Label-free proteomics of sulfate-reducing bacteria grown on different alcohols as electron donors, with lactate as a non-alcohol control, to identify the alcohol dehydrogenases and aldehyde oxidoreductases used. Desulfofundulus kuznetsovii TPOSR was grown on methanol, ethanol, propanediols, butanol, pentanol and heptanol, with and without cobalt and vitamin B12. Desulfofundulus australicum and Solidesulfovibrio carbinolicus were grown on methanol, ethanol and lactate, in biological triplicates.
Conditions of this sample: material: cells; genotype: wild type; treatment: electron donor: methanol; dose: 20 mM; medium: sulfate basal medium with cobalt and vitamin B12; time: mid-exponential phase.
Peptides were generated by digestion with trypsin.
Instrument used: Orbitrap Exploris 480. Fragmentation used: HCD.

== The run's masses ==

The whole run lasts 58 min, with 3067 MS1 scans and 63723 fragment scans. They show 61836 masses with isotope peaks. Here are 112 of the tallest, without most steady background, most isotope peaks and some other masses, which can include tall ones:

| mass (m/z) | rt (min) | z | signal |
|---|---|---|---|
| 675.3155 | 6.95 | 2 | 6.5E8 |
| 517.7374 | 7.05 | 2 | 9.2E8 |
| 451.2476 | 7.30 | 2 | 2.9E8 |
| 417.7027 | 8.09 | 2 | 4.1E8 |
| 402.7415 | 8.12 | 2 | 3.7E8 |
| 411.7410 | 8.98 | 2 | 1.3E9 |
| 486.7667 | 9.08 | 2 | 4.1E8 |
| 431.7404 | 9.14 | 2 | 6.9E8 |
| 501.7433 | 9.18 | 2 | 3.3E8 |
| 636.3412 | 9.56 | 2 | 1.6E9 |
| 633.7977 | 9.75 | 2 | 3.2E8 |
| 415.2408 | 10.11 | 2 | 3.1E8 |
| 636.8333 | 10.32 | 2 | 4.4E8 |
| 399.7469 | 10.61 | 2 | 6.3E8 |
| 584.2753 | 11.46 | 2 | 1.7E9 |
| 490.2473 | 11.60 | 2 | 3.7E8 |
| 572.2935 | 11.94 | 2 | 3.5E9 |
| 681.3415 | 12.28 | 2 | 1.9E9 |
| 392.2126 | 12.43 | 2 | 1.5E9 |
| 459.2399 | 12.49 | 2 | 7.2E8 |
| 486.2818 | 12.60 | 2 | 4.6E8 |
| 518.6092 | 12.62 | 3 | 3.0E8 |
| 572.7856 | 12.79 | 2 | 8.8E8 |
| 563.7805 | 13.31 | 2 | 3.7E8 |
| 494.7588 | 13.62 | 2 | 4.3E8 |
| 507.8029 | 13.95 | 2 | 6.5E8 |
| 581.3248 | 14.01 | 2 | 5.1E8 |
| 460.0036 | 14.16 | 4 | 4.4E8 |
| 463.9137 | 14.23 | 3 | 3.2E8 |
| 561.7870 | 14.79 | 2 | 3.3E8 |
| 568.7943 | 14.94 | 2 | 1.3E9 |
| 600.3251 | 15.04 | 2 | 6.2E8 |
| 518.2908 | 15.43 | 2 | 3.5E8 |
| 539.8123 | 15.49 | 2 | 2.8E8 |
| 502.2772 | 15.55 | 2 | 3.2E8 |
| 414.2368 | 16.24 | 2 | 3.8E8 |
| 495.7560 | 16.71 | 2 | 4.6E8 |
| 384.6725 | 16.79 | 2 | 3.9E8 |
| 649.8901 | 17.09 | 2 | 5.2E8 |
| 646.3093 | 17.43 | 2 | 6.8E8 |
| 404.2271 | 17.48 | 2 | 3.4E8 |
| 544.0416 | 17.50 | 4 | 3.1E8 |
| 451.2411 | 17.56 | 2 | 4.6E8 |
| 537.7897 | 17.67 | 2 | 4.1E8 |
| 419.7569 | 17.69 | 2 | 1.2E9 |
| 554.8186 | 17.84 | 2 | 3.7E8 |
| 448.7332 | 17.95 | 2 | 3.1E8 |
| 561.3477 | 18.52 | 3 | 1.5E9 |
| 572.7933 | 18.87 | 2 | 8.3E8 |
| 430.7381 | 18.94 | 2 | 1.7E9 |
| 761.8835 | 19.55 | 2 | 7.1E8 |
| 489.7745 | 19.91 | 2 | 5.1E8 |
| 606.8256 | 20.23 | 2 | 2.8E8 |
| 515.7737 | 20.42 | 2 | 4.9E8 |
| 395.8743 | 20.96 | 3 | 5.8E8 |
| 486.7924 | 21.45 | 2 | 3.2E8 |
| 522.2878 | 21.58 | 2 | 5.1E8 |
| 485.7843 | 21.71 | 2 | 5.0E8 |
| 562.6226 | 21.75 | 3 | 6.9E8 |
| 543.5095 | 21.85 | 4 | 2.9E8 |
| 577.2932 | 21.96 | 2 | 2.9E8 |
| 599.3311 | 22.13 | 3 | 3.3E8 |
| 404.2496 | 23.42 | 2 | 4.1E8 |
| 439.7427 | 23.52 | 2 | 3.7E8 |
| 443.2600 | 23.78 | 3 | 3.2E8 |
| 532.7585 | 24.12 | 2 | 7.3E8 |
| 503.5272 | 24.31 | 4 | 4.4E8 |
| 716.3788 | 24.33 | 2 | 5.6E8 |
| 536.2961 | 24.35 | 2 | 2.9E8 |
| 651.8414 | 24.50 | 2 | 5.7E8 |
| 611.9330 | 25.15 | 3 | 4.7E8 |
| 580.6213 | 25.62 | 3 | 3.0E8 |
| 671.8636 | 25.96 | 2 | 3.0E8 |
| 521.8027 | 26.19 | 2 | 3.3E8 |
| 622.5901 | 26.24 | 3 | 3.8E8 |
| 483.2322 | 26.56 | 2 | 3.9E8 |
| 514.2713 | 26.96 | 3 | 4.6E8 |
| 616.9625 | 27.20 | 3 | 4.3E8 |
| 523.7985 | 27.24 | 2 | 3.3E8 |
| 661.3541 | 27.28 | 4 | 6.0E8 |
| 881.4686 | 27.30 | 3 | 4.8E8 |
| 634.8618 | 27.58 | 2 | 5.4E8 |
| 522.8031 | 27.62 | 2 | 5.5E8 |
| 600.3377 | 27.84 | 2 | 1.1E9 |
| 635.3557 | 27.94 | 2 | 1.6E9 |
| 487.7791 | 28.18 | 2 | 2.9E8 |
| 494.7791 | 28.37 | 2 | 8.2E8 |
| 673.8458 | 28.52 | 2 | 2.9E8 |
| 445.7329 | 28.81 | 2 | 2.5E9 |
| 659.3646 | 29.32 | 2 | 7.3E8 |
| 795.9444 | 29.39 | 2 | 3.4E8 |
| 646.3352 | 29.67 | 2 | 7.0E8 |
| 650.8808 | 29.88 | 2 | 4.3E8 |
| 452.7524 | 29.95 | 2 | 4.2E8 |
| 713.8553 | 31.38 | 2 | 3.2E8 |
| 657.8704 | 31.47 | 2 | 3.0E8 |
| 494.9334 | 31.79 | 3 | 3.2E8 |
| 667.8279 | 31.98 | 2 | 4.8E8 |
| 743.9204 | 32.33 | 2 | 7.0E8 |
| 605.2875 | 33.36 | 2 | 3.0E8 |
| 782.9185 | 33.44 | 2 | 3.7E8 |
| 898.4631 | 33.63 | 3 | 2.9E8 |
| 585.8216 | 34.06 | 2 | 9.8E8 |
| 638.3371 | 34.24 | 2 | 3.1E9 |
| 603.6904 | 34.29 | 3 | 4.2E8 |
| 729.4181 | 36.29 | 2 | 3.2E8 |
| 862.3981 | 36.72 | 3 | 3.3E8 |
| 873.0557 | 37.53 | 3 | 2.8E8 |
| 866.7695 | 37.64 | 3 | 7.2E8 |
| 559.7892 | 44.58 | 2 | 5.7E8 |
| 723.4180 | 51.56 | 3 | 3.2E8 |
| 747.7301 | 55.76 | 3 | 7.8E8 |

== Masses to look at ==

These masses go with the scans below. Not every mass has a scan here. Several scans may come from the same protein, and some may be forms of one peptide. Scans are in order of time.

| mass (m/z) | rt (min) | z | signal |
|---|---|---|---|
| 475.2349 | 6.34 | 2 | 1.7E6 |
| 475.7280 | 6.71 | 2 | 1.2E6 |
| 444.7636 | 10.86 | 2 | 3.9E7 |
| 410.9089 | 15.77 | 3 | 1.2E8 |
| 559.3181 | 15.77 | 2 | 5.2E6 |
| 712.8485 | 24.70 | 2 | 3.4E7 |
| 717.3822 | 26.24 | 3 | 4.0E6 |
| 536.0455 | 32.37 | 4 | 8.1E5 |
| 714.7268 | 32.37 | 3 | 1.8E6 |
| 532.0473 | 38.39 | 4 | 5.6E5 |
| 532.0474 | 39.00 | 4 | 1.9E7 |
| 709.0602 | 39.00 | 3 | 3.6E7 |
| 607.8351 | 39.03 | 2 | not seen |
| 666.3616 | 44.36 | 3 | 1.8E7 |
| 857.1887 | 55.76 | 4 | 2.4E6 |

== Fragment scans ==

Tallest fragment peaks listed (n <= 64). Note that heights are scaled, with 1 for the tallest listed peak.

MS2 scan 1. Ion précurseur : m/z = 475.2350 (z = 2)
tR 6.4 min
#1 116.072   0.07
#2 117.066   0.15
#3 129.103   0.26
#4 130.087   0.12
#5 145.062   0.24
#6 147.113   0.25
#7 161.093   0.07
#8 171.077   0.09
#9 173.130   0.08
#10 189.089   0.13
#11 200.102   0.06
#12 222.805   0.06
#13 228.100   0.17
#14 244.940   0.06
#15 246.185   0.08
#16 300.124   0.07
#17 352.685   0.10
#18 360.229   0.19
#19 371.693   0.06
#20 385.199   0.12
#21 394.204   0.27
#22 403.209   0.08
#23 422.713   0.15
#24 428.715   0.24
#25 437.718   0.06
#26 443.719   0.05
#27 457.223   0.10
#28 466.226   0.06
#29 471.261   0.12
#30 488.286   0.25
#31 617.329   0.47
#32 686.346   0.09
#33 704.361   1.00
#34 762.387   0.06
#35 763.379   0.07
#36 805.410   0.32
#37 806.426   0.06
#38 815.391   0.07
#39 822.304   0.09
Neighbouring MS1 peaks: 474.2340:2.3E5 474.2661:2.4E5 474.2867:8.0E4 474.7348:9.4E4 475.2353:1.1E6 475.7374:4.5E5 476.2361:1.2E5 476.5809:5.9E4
Peptide candidates:
1. GSTSEQNVK (0.99)
What each peak is: {"147.113": "y1", "246.185": "y2", "360.229": "y3", "488.286": "y4", "617.329": "y5", "704.361": "y6", "352.685": "y6^2+", "805.410": "y7", "403.209": "y7^2+", "145.062": "b2", "129.103": "y1-H2O", "130.087": "y1-NH3", "471.261": "y4-NH3", "686.346": "y6-H2O", "394.204": "y7-H2O^2+", "437.718": "y8-H2O^2+", "228.100": "b3-H2O", "117.066": "a2", "466.226": "prec-H2O^2+", "161.093": "internal ST-CO", "171.077": "internal ST-H2O", "189.089": "internal ST"}

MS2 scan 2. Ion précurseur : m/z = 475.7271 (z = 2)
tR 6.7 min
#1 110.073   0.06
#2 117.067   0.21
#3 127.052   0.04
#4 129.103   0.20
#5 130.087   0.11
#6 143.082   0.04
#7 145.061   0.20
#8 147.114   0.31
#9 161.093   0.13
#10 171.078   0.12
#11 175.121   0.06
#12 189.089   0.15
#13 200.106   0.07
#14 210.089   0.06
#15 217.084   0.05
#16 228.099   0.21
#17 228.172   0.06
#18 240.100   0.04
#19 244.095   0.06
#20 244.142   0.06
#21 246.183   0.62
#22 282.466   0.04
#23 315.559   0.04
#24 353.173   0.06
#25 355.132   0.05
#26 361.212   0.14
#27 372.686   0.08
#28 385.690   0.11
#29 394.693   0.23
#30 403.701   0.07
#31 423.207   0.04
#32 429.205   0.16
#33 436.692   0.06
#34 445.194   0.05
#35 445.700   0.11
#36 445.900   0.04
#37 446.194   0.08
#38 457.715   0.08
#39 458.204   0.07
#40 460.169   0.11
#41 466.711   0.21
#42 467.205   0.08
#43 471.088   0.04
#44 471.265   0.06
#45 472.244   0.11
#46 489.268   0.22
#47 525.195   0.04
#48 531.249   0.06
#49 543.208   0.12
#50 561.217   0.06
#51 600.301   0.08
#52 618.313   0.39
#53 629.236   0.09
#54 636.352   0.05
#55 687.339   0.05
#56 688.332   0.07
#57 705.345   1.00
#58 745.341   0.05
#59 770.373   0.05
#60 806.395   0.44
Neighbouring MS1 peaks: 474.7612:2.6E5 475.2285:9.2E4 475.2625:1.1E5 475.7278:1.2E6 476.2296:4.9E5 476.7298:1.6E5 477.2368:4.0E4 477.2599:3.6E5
Relative to scan 1, the neutral mass is about 0.98 Da heavier. Recurring here: scan 1's b2, y1 and y2. Moved by the same mass, divided by the ion's charge: scan 1's y3 to 361.212, y4 to 489.268, y5 to 618.313, y6 to 705.345, y6^2+ to 353.173.
Peptide candidates:
1. GSTSEQN[+0.9840]VK (0.99)
What each peak is: {"147.114": "y1", "246.183": "y2", "361.212": "y3", "489.268": "y4", "618.313": "y5", "705.345": "y6", "353.173": "y6^2+", "806.395": "y7", "403.701": "y7^2+", "145.061": "b2", "129.103": "y1-H2O", "130.087": "y1-NH3", "228.172": "y2-H2O", "472.244": "y4-NH3", "600.301": "y5-H2O", "687.339": "y6-H2O", "394.693": "y7-H2O^2+", "127.052": "b2-H2O", "228.099": "b3-H2O", "117.067": "a2", "161.093": "internal ST-CO", "171.078": "internal ST-H2O", "189.089": "internal ST", "217.084": "internal SE", "244.095": "internal QN[+0.9840]", "446.194": "internal TSEQ", "460.169": "internal SEQN[+0.9840]"}

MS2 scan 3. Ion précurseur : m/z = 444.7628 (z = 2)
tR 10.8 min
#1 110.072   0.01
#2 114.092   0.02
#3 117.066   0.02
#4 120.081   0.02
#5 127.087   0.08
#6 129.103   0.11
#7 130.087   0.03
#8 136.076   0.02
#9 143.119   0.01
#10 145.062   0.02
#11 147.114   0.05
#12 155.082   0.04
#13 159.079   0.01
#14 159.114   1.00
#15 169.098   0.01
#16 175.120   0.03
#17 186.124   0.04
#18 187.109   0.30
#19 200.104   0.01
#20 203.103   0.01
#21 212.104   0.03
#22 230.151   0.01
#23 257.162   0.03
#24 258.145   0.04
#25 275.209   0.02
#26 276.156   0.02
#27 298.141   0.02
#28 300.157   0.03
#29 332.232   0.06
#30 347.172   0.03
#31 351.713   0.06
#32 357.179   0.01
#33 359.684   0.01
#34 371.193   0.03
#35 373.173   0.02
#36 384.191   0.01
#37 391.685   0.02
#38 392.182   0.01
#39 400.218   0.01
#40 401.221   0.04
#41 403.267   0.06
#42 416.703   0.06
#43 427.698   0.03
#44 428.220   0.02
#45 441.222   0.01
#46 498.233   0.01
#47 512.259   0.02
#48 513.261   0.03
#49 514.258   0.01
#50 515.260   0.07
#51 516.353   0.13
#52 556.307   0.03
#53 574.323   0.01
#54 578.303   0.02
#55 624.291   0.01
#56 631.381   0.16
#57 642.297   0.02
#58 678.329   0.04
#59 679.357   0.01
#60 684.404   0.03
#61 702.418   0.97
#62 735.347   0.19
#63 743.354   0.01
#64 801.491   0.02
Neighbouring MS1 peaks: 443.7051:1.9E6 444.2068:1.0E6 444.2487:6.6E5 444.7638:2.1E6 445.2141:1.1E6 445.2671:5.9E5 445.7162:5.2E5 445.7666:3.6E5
Peptide candidates:
1. SVADLAGKK (0.99)
What each peak is: {"147.114": "y1", "275.209": "y2", "332.232": "y3", "403.267": "y4", "516.353": "y5", "631.381": "y6", "702.418": "y7", "351.713": "y7^2+", "801.491": "y8", "187.109": "b2", "258.145": "b3", "373.173": "b4", "129.103": "y1-H2O", "130.087": "y1-NH3", "684.404": "y7-H2O", "169.098": "b2-H2O", "159.114": "a2", "230.151": "a3", "186.124": "internal GK", "257.162": "internal AGK", "300.157": "internal ADL", "357.179": "internal DLAG", "371.193": "internal ADLA"}

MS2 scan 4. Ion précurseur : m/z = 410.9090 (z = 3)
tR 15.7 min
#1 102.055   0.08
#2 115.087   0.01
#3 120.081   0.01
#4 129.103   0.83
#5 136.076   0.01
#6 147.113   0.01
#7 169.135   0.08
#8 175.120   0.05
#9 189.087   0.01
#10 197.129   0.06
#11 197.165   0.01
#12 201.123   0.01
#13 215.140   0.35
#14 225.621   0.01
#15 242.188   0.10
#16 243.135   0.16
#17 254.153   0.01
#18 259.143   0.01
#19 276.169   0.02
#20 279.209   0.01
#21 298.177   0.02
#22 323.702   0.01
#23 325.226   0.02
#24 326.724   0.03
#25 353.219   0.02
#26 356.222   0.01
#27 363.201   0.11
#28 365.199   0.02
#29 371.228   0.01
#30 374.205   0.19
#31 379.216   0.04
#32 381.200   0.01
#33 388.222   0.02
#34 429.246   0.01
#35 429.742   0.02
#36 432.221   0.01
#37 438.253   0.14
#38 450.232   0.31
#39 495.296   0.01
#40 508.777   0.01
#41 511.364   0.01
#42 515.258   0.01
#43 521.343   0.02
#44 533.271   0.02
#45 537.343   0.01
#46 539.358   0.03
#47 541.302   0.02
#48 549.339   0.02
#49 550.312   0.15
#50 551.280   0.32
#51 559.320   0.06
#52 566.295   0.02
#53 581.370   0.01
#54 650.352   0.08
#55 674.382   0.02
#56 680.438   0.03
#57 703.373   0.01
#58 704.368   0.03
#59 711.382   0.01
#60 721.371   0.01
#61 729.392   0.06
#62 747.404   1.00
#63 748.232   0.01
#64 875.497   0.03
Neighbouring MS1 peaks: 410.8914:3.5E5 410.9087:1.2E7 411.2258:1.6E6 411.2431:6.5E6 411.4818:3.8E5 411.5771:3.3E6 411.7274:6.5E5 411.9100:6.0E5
Peptide candidates:
1. LELKPVTSSTR (0.99)
What each peak is: {"175.120": "y1", "276.169": "y2", "363.201": "y3", "450.232": "y4", "225.621": "y4^2+", "551.280": "y5", "650.352": "y6", "747.404": "y7", "374.205": "y7^2+", "875.497": "y8", "438.253": "y8^2+", "559.320": "y10^2+", "243.135": "b2", "356.222": "b3", "581.370": "b5", "680.438": "b6", "259.143": "y2-NH3", "432.221": "y4-H2O", "533.271": "y5-H2O", "729.392": "y7-H2O", "365.199": "y7-H2O^2+", "429.246": "y8-H2O^2+", "429.742": "y8-NH3^2+", "550.312": "y10-H2O^2+", "215.140": "a2", "169.135": "internal PV-CO", "189.087": "internal TS", "197.129": "internal PV", "201.123": "internal VT", "242.188": "internal LK", "298.177": "internal PVT", "325.226": "internal KPV", "102.055": "immonium E"}

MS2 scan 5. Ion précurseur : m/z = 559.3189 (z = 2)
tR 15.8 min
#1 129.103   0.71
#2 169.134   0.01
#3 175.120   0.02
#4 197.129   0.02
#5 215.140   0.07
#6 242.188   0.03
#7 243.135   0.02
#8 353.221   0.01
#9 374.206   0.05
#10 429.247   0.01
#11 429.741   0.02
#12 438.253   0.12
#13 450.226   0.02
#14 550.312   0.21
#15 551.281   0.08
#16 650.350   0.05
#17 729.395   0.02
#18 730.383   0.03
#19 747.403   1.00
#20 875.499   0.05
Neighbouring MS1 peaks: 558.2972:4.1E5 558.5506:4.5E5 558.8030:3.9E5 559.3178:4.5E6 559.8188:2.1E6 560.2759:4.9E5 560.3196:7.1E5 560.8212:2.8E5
Relative to scan 4, this peptide measures about 113.08 Da lighter. The two peak together, so the shorter may have broken off the longer in the ion source. Shared peaks include scan 4's y1, y5, y6, y7, y7^2+, y8 and y8^2+. Moved by the same mass: scan 4's b3 to 243.135 (b2 here).
Peptide candidates:
1. ELKPVTSSTR (0.99)
What each peak is: {"175.120": "y1", "551.281": "y5", "650.350": "y6", "747.403": "y7", "374.206": "y7^2+", "875.499": "y8", "438.253": "y8^2+", "243.135": "b2", "729.395": "y7-H2O", "730.383": "y7-NH3", "429.247": "y8-H2O^2+", "429.741": "y8-NH3^2+", "353.221": "b3-H2O", "215.140": "a2", "550.312": "prec-H2O^2+", "169.134": "internal PV-CO", "197.129": "internal PV", "242.188": "internal LK"}

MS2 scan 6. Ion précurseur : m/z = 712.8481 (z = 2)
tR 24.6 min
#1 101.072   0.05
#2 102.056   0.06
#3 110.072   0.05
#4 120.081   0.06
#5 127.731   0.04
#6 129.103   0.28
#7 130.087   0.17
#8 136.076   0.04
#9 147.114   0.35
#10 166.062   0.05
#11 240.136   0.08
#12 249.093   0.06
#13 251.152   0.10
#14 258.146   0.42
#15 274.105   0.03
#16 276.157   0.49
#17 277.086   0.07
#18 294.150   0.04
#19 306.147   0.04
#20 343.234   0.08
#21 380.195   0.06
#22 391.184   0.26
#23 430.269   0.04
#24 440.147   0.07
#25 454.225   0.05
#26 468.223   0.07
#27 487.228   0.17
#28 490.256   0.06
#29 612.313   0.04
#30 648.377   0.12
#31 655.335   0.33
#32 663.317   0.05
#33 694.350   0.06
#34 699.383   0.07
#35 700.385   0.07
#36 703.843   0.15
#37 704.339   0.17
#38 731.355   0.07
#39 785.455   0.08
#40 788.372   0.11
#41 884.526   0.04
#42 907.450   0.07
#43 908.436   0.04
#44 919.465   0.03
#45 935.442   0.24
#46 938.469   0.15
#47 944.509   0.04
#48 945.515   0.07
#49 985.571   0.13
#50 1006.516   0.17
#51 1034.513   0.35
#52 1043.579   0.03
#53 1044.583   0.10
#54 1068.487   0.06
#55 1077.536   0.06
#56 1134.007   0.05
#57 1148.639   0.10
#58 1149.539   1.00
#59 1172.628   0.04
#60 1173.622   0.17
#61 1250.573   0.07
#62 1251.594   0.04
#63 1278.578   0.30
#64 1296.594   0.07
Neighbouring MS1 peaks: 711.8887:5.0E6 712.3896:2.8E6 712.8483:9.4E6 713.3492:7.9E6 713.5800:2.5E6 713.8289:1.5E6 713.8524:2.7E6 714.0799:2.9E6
Peptide candidates:
1. DSQRPFGFVDEK (0.99)
What each peak is: {"147.114": "y1", "276.157": "y2", "391.184": "y3", "490.256": "y4", "694.350": "y6", "938.469": "y8", "655.335": "y11^2+", "487.228": "b4", "731.355": "b6", "788.372": "b7", "935.442": "b8", "468.223": "b8^2+", "1034.513": "b9", "1149.539": "b10", "1278.578": "b11", "129.103": "y1-H2O", "130.087": "y1-NH3", "258.146": "y2-H2O", "1077.536": "y9-NH3", "907.450": "a8", "1006.516": "a9", "703.843": "prec-H2O^2+", "704.339": "prec-NH3^2+", "663.317": "internal PFGFVD", "101.072": "immonium Q", "102.056": "immonium E", "120.081": "immonium F"}
Likely interfering peptide: M[+15.9949]EYTVNQLSPVK (2+, m/z 712.86): b2 277.086, y3 343.234, y4 430.269, y7 785.455, y8 884.526, y9 985.571, y10 1148.639

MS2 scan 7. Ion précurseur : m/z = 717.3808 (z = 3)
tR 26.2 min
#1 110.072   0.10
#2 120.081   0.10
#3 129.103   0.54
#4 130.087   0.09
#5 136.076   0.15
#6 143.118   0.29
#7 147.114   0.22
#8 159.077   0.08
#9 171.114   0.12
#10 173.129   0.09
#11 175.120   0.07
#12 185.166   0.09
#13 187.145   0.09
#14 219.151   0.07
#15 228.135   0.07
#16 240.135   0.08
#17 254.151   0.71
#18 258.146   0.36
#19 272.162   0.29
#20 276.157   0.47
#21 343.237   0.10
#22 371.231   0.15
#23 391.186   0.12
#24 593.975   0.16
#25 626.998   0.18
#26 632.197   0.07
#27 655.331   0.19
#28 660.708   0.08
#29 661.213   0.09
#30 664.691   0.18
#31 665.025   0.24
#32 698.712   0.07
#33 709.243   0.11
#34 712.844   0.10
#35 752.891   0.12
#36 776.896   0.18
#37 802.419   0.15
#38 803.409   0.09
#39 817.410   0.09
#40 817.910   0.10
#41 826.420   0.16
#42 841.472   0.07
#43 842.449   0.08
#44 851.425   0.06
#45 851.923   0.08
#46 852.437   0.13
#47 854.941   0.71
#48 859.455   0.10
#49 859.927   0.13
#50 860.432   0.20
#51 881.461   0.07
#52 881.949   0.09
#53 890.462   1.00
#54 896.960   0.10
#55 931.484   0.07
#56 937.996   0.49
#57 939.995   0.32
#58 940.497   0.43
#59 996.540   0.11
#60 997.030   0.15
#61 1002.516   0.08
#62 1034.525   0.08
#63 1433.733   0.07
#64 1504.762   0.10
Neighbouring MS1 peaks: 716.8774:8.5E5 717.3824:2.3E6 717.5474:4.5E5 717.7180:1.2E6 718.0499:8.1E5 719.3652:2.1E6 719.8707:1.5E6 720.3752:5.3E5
Compared with scan 6, this peptide measures about 725.44 Da heavier. The peaks in common include scan 6's y1, y2, y3 and y11^2+.
Peptide candidates:
1. GTLVAGVKDSQRPFGFVDEK (0.99)
What each peak is: {"147.114": "y1", "276.157": "y2", "391.186": "y3", "655.331": "y11^2+", "712.844": "y12^2+", "776.896": "y13^2+", "854.941": "y15^2+", "890.462": "y16^2+", "939.995": "y17^2+", "626.998": "y17^3+", "996.540": "y18^2+", "664.691": "y18^3+", "159.077": "b2", "272.162": "b3", "371.231": "b4", "937.996": "b18^2+", "1002.516": "b19^2+", "129.103": "y1-H2O", "130.087": "y1-NH3", "258.146": "y2-H2O", "817.910": "y14-NH3^2+", "881.461": "y16-H2O^2+", "881.949": "y16-NH3^2+", "931.484": "y17-NH3^2+", "254.151": "b3-H2O", "343.237": "a4", "143.118": "internal VA-CO", "171.114": "internal VA", "228.135": "internal VAG", "120.081": "immonium F", "665.025": "y18^3+ M+1", "940.497": "y17^2+ M+1"}

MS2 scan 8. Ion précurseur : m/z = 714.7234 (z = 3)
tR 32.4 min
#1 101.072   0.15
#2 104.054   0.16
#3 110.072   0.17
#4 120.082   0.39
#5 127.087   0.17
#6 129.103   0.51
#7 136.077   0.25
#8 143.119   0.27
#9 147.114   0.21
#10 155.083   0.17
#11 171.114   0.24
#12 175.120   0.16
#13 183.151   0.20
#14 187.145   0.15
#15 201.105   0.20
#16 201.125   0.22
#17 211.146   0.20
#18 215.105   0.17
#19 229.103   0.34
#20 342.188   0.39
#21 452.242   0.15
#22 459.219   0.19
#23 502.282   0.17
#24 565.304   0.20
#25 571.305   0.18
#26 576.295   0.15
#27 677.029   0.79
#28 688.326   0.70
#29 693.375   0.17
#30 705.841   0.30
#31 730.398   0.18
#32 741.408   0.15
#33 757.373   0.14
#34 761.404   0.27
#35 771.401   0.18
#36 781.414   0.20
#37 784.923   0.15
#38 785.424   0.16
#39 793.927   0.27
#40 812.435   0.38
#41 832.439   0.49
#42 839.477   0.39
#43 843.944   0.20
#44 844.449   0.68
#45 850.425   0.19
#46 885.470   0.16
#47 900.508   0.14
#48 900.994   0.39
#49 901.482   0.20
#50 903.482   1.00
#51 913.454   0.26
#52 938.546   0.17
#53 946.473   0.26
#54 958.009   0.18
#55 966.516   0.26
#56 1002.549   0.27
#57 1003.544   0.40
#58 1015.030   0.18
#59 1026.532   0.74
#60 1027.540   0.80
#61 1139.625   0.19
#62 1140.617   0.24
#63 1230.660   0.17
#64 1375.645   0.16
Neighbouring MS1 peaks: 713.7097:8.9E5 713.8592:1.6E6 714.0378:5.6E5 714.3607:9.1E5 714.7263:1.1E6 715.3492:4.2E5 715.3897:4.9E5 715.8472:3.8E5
Peptide candidates:
1. IPMLTQGAVDIVAATM[+15.9949]THKK as its M+1 isotope (0.65)
2. IPMLTQ[+0.9840]GAVDIVAATM[+15.9949]THKK (0.25)
3. IPMLTQGAVDIVAATMTH[+15.9949]KK as its M+1 isotope (0.05)
What each peak is, assuming the first: {"147.114": "y1", "761.404": "y6", "832.439": "y7", "903.482": "y8", "452.242": "y8^2+", "1002.549": "y9", "1230.660": "y11", "843.944": "y16^2+", "900.508": "y17^2+", "211.146": "b2", "342.188": "b3", "741.408": "b7", "812.435": "b8", "1026.532": "b10", "1139.625": "b11", "129.103": "y1-H2O", "839.477": "y8-CH4SO", "885.470": "y8-H2O", "938.546": "y9-CH4SO", "784.923": "y15-NH3^2+", "183.151": "a2", "101.072": "immonium Q", "104.054": "immonium M", "110.072": "immonium H", "785.424": "y15-NH3^2+ M+1", "844.449": "y16^2+ M+1", "1003.544": "y9 M+1", "1027.540": "b10 M+1"}

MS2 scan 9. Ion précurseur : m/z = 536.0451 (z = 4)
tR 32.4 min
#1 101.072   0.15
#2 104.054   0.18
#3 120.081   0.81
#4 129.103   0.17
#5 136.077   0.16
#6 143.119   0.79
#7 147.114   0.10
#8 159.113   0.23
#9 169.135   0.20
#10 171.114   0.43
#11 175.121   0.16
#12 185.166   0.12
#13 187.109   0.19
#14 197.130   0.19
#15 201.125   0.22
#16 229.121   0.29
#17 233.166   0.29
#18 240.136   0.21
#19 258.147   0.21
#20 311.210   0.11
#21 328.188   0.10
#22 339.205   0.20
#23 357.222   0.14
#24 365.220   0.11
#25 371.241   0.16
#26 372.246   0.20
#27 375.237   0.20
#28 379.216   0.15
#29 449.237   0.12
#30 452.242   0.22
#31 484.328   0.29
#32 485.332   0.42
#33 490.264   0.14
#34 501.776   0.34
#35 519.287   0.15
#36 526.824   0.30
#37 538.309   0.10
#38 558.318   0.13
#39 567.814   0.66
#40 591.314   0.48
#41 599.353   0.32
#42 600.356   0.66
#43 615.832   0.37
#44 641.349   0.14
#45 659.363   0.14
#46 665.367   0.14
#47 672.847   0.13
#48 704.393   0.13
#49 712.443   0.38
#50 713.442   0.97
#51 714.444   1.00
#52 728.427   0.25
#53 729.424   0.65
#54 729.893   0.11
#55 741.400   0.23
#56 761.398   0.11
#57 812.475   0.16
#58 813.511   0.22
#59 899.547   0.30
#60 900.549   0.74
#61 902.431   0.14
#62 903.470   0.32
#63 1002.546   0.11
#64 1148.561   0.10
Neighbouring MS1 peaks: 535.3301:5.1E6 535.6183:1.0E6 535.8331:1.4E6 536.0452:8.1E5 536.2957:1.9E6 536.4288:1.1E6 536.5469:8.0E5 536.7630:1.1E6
Peptide candidates:
1. IPMLTQGAVDIVAATM[+15.9949]THKK (0.90)
What each peak is: {"147.114": "y1", "761.398": "y6", "903.470": "y8", "452.242": "y8^2+", "1002.546": "y9", "501.776": "y9^2+", "558.318": "y10^2+", "615.832": "y11^2+", "665.367": "y12^2+", "741.400": "b7", "129.103": "y1-H2O", "538.309": "b5-H2O", "101.072": "immonium Q", "104.054": "immonium M"}
Likely interfering peptide: GLSVIDLPVR (2+, m/z 534.83): b2 171.114, y1 175.121, b3 258.147, y3 371.241, y4 484.328, y5 599.353, y6 712.443

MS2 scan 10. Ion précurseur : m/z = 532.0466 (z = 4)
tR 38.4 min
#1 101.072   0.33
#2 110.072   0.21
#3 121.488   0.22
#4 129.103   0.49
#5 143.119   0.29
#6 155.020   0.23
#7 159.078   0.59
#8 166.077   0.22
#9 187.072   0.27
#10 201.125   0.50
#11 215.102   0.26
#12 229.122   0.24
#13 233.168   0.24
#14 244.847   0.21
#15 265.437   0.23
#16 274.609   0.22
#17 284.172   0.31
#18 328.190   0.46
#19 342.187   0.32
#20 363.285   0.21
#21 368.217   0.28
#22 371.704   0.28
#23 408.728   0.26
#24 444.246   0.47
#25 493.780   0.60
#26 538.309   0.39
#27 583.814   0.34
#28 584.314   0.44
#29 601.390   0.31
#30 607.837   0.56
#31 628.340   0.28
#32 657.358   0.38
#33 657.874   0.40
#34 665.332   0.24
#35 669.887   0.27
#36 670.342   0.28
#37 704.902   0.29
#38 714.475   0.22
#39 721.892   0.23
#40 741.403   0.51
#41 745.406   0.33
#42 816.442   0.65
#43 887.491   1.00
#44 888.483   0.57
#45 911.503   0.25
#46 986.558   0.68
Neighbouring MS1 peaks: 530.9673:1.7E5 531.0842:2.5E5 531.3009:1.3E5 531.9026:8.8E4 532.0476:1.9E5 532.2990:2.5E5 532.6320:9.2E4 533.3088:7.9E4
Against scan 9, the neutral mass is about 15.99 Da lighter. The peaks in common include scan 9's b7. Shifted by that mass, divided by the ion's charge: scan 9's y6 to 745.406, y8 to 887.491, y8^2+ to 444.246, y9 to 986.558, y9^2+ to 493.780.
Peptide candidates:
1. IPMLTQGAVDIVAATMTHKK (0.90)
What each peak is: {"745.406": "y6", "816.442": "y7", "408.728": "y7^2+", "887.491": "y8", "444.246": "y8^2+", "986.558": "y9", "493.780": "y9^2+", "607.837": "y11^2+", "657.358": "y12^2+", "342.187": "b3", "741.403": "b7", "911.503": "b9", "129.103": "y1-H2O", "538.309": "b5-H2O", "328.190": "internal VDI", "101.072": "immonium Q", "110.072": "immonium H"}

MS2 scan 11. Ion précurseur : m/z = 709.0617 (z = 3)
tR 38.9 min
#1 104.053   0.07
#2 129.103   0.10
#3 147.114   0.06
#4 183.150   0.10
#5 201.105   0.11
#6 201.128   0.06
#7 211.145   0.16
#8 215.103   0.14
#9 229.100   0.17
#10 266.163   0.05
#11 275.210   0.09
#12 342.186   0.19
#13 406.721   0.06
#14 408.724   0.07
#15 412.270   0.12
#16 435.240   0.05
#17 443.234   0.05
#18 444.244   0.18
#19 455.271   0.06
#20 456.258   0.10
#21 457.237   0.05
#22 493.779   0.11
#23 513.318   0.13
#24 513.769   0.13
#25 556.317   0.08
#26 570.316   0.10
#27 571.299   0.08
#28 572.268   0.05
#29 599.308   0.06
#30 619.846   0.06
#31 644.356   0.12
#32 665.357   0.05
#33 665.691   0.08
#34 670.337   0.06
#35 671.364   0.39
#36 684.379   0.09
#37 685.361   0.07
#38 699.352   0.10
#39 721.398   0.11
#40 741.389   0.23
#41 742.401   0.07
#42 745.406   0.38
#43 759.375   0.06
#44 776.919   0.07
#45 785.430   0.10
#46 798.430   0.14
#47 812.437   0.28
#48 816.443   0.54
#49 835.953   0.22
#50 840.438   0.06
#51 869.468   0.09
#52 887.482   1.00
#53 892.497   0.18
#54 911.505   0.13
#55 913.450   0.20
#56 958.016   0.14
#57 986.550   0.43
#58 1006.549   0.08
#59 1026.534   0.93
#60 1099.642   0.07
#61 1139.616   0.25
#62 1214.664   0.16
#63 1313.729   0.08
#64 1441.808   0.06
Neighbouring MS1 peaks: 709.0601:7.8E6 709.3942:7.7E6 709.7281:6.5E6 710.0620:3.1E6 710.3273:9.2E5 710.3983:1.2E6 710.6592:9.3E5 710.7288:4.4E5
Same neutral mass as scan 10, in a different charge state and at about the same time. Recurring here: scan 10's b9, y6, y7, y7^2+, y8, y8^2+, y9 and y9^2+.
Peptide candidates:
1. IPMLTQGAVDIVAATMTHKK (0.99)
What each peak is: {"147.114": "y1", "275.210": "y2", "412.270": "y3", "513.318": "y4", "644.356": "y5", "745.406": "y6", "816.443": "y7", "408.724": "y7^2+", "887.482": "y8", "444.244": "y8^2+", "986.550": "y9", "493.779": "y9^2+", "1099.642": "y10", "1214.664": "y11", "1313.729": "y12", "721.398": "y14^2+", "785.430": "y15^2+", "835.953": "y16^2+", "892.497": "y17^2+", "958.016": "y18^2+", "1006.549": "y19^2+", "671.364": "y19^3+", "211.145": "b2", "342.186": "b3", "455.271": "b4", "556.317": "b5", "684.379": "b6", "812.437": "b8", "911.505": "b9", "1026.534": "b10", "1139.616": "b11", "129.103": "y1-H2O", "798.430": "y7-H2O", "869.468": "y8-H2O", "435.240": "y8-H2O^2+", "776.919": "y15-NH3^2+", "183.150": "a2", "201.105": "internal PM-CO", "215.103": "internal VD", "229.100": "internal PM", "266.163": "internal HK", "443.234": "internal PMLT", "104.053": "immonium M"}

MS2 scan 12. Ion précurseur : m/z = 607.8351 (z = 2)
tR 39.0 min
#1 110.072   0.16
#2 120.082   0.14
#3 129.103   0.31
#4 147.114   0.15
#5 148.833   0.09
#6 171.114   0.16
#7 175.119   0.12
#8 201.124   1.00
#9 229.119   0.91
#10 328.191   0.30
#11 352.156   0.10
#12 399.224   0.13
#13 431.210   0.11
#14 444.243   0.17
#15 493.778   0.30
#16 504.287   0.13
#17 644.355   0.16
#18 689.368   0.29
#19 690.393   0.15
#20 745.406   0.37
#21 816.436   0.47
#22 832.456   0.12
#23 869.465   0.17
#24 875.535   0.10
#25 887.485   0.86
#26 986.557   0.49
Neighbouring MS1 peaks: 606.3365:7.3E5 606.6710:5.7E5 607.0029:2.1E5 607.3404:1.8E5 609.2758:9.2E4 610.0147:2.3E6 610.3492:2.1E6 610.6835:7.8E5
Against scan 10, the neutral mass is about 910.50 Da lighter. Recurring here: scan 10's y6, y7, y8, y8^2+, y9 and y9^2+.
Peptide candidates:
1. DIVAATMTHKK (0.99)
What each peak is: {"147.114": "y1", "644.355": "y5", "745.406": "y6", "816.436": "y7", "887.485": "y8", "444.243": "y8^2+", "986.557": "y9", "493.778": "y9^2+", "229.119": "b2", "328.191": "b3", "399.224": "b4", "129.103": "y1-H2O", "869.465": "y8-H2O", "201.124": "a2", "171.114": "internal VA", "110.072": "immonium H"}

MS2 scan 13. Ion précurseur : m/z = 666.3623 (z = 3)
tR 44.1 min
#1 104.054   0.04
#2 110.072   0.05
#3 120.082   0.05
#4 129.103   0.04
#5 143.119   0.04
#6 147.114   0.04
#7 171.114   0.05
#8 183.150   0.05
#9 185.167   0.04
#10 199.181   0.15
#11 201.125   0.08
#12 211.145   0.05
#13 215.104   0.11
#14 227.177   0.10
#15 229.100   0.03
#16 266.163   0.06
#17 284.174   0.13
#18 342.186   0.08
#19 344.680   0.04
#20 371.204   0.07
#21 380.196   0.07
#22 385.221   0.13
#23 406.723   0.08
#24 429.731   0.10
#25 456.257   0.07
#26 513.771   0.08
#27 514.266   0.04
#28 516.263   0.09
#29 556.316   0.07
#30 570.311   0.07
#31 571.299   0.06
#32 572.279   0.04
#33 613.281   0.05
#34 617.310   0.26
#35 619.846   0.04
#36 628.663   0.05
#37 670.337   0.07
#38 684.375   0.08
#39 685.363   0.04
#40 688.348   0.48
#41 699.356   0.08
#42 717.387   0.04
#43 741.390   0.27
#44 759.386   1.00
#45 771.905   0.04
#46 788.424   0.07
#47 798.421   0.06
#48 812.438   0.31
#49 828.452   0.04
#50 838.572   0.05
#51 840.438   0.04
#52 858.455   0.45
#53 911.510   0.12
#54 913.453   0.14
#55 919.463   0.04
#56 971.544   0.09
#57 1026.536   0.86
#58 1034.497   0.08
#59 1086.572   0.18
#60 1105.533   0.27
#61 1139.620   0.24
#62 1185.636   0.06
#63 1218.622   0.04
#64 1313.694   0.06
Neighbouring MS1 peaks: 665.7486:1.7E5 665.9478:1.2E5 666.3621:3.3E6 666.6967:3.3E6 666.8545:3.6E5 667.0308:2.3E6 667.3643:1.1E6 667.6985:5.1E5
Compared with scan 10, the neutral mass is about 128.09 Da lighter. The peaks in common include scan 10's b3 and b9. Shifted by that mass, divided by the ion's charge: that scan's y6 to 617.310 (y5 here), y7 to 688.348 (y6 here), y7^2+ to 344.680 (y6^2+ here), y8 to 759.386 (y7 here), y8^2+ to 380.196 (y7^2+ here).
Peptide candidates:
1. IPMLTQGAVDIVAATMTHK (0.85)
2. PIMLTQGAVDIVAATMTHK (0.15)
What each peak is, assuming the first: {"147.114": "y1", "284.174": "y2", "385.221": "y3", "516.263": "y4", "617.310": "y5", "688.348": "y6", "344.680": "y6^2+", "759.386": "y7", "380.196": "y7^2+", "858.455": "y8", "429.731": "y8^2+", "971.544": "y9", "1086.572": "y10", "1185.636": "y11", "1313.694": "y13", "771.905": "y15^2+", "828.452": "y16^2+", "628.663": "y18^3+", "211.145": "b2", "342.186": "b3", "556.316": "b5", "684.375": "b6", "812.438": "b8", "911.510": "b9", "1026.536": "b10", "1139.620": "b11", "129.103": "y1-H2O", "266.163": "y2-H2O", "670.337": "y6-H2O", "840.438": "y8-H2O", "183.150": "a2", "143.119": "internal AV-CO", "171.114": "internal AV", "215.104": "internal VD", "229.100": "internal PM", "104.054": "immonium M", "110.072": "immonium H"}

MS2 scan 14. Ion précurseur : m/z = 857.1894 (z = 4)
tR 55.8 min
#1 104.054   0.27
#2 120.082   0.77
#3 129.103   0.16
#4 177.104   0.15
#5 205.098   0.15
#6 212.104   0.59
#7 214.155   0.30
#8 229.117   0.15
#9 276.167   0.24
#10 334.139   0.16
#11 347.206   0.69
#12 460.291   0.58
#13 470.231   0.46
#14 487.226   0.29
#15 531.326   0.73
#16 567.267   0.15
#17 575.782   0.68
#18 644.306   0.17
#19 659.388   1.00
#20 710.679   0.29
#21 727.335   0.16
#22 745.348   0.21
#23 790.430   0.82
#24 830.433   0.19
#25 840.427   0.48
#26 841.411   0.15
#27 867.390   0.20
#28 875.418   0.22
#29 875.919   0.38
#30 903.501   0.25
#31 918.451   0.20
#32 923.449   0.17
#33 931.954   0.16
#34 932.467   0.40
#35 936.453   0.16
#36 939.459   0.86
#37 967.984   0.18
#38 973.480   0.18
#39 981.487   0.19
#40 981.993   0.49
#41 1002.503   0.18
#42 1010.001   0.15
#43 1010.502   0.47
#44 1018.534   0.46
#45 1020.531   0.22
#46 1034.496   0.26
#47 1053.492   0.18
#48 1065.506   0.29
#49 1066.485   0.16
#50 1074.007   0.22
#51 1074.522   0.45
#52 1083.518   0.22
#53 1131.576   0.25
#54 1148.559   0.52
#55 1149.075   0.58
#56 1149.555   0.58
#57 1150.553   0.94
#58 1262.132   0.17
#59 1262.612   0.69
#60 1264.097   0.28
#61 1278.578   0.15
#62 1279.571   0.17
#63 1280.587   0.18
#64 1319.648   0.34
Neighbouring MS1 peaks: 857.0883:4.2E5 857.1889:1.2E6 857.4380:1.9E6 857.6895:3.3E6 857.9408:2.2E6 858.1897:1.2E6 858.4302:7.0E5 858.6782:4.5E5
Relative to scan 6, the neutral mass is about 2001.05 Da heavier. The peaks in common include scan 6's b4, b9, b10 and b11.
Peptide candidates:
1. DSQRPFGFVDEKTNQIVGFEIDLMQALATR (0.99)
What each peak is: {"276.167": "y2", "347.206": "y3", "460.291": "y4", "531.326": "y5", "659.388": "y6", "790.430": "y7", "903.501": "y8", "1018.534": "y9", "487.226": "b4", "1034.496": "b9", "1149.555": "b10", "1278.578": "b11", "875.418": "b15^2+", "931.954": "b16^2+", "981.487": "b17^2+", "1010.001": "b18^2+", "1083.518": "b19^2+", "1262.132": "b22^2+", "830.433": "y15-NH3^2+", "745.348": "b13-H2O^2+", "923.449": "b16-NH3^2+", "1074.522": "b19-H2O^2+", "177.104": "internal FG-CO", "205.098": "internal FG", "229.117": "internal ID", "334.139": "internal GFE", "104.054": "immonium M", "120.082": "immonium F", "875.919": "b15^2+ M+1", "1279.571": "b11 M+1"}

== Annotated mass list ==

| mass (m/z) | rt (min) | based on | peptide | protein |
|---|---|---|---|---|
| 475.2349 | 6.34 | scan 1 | GSTSEQNVK | Amino acid ABC transporter substrate-binding protein (A0A4P6HPM8) |
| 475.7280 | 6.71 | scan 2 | GSTSEQN[+0.9840]VK | Amino acid ABC transporter substrate-binding protein (A0A4P6HPM8) |
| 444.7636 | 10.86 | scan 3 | SVADLAGKK | Amino acid ABC transporter substrate-binding protein (A0A4P6HPM8) |
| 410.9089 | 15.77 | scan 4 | LELKPVTSSTR | Amino acid ABC transporter substrate-binding protein (A0A4P6HPM8) |
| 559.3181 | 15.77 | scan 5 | ELKPVTSSTR | Amino acid ABC transporter substrate-binding protein (A0A4P6HPM8) |
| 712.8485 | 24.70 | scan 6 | DSQRPFGFVDEK | Amino acid ABC transporter substrate-binding protein (A0A4P6HPM8) |
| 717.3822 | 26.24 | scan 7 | GTLVAGVKDSQRPFGFVDEK | Amino acid ABC transporter substrate-binding protein (A0A4P6HPM8) |
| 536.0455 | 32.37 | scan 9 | IPMLTQGAVDIVAATM[+15.9949]THKK | Amino acid ABC transporter substrate-binding protein (A0A4P6HPM8) |
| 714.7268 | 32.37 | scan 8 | IPMLTQGAVDIVAATM[+15.9949]THKK as its M+1 isotope (modification uncertain) | Amino acid ABC transporter substrate-binding protein (A0A4P6HPM8) |
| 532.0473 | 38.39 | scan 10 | IPMLTQGAVDIVAATMTHKK | Amino acid ABC transporter substrate-binding protein (A0A4P6HPM8) |
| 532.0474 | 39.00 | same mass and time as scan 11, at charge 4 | IPMLTQGAVDIVAATMTHKK | Amino acid ABC transporter substrate-binding protein (A0A4P6HPM8) |
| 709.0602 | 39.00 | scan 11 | IPMLTQGAVDIVAATMTHKK | Amino acid ABC transporter substrate-binding protein (A0A4P6HPM8) |
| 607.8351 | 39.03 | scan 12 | DIVAATMTHKK | Amino acid ABC transporter substrate-binding protein (A0A4P6HPM8) |
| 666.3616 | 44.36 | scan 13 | IPMLTQGAVDIVAATMTHK | Amino acid ABC transporter substrate-binding protein (A0A4P6HPM8) |
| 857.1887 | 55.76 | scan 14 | DSQRPFGFVDEKTNQIVGFEIDLMQALATR | Amino acid ABC transporter substrate-binding protein (A0A4P6HPM8) |

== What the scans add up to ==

- Scans 1, 2, 3, 4, 5, 6, 7, 8, 9, 10, 11, 12, 13 and 14: 10 peptides of Amino acid ABC transporter substrate-binding protein (C3Y92_19265, A0A4P6HPM8, Solidesulfovibrio carbinolicus). These scans cover residues 34-71, 76-106, 135-143 and 149-157 of its 272 residues.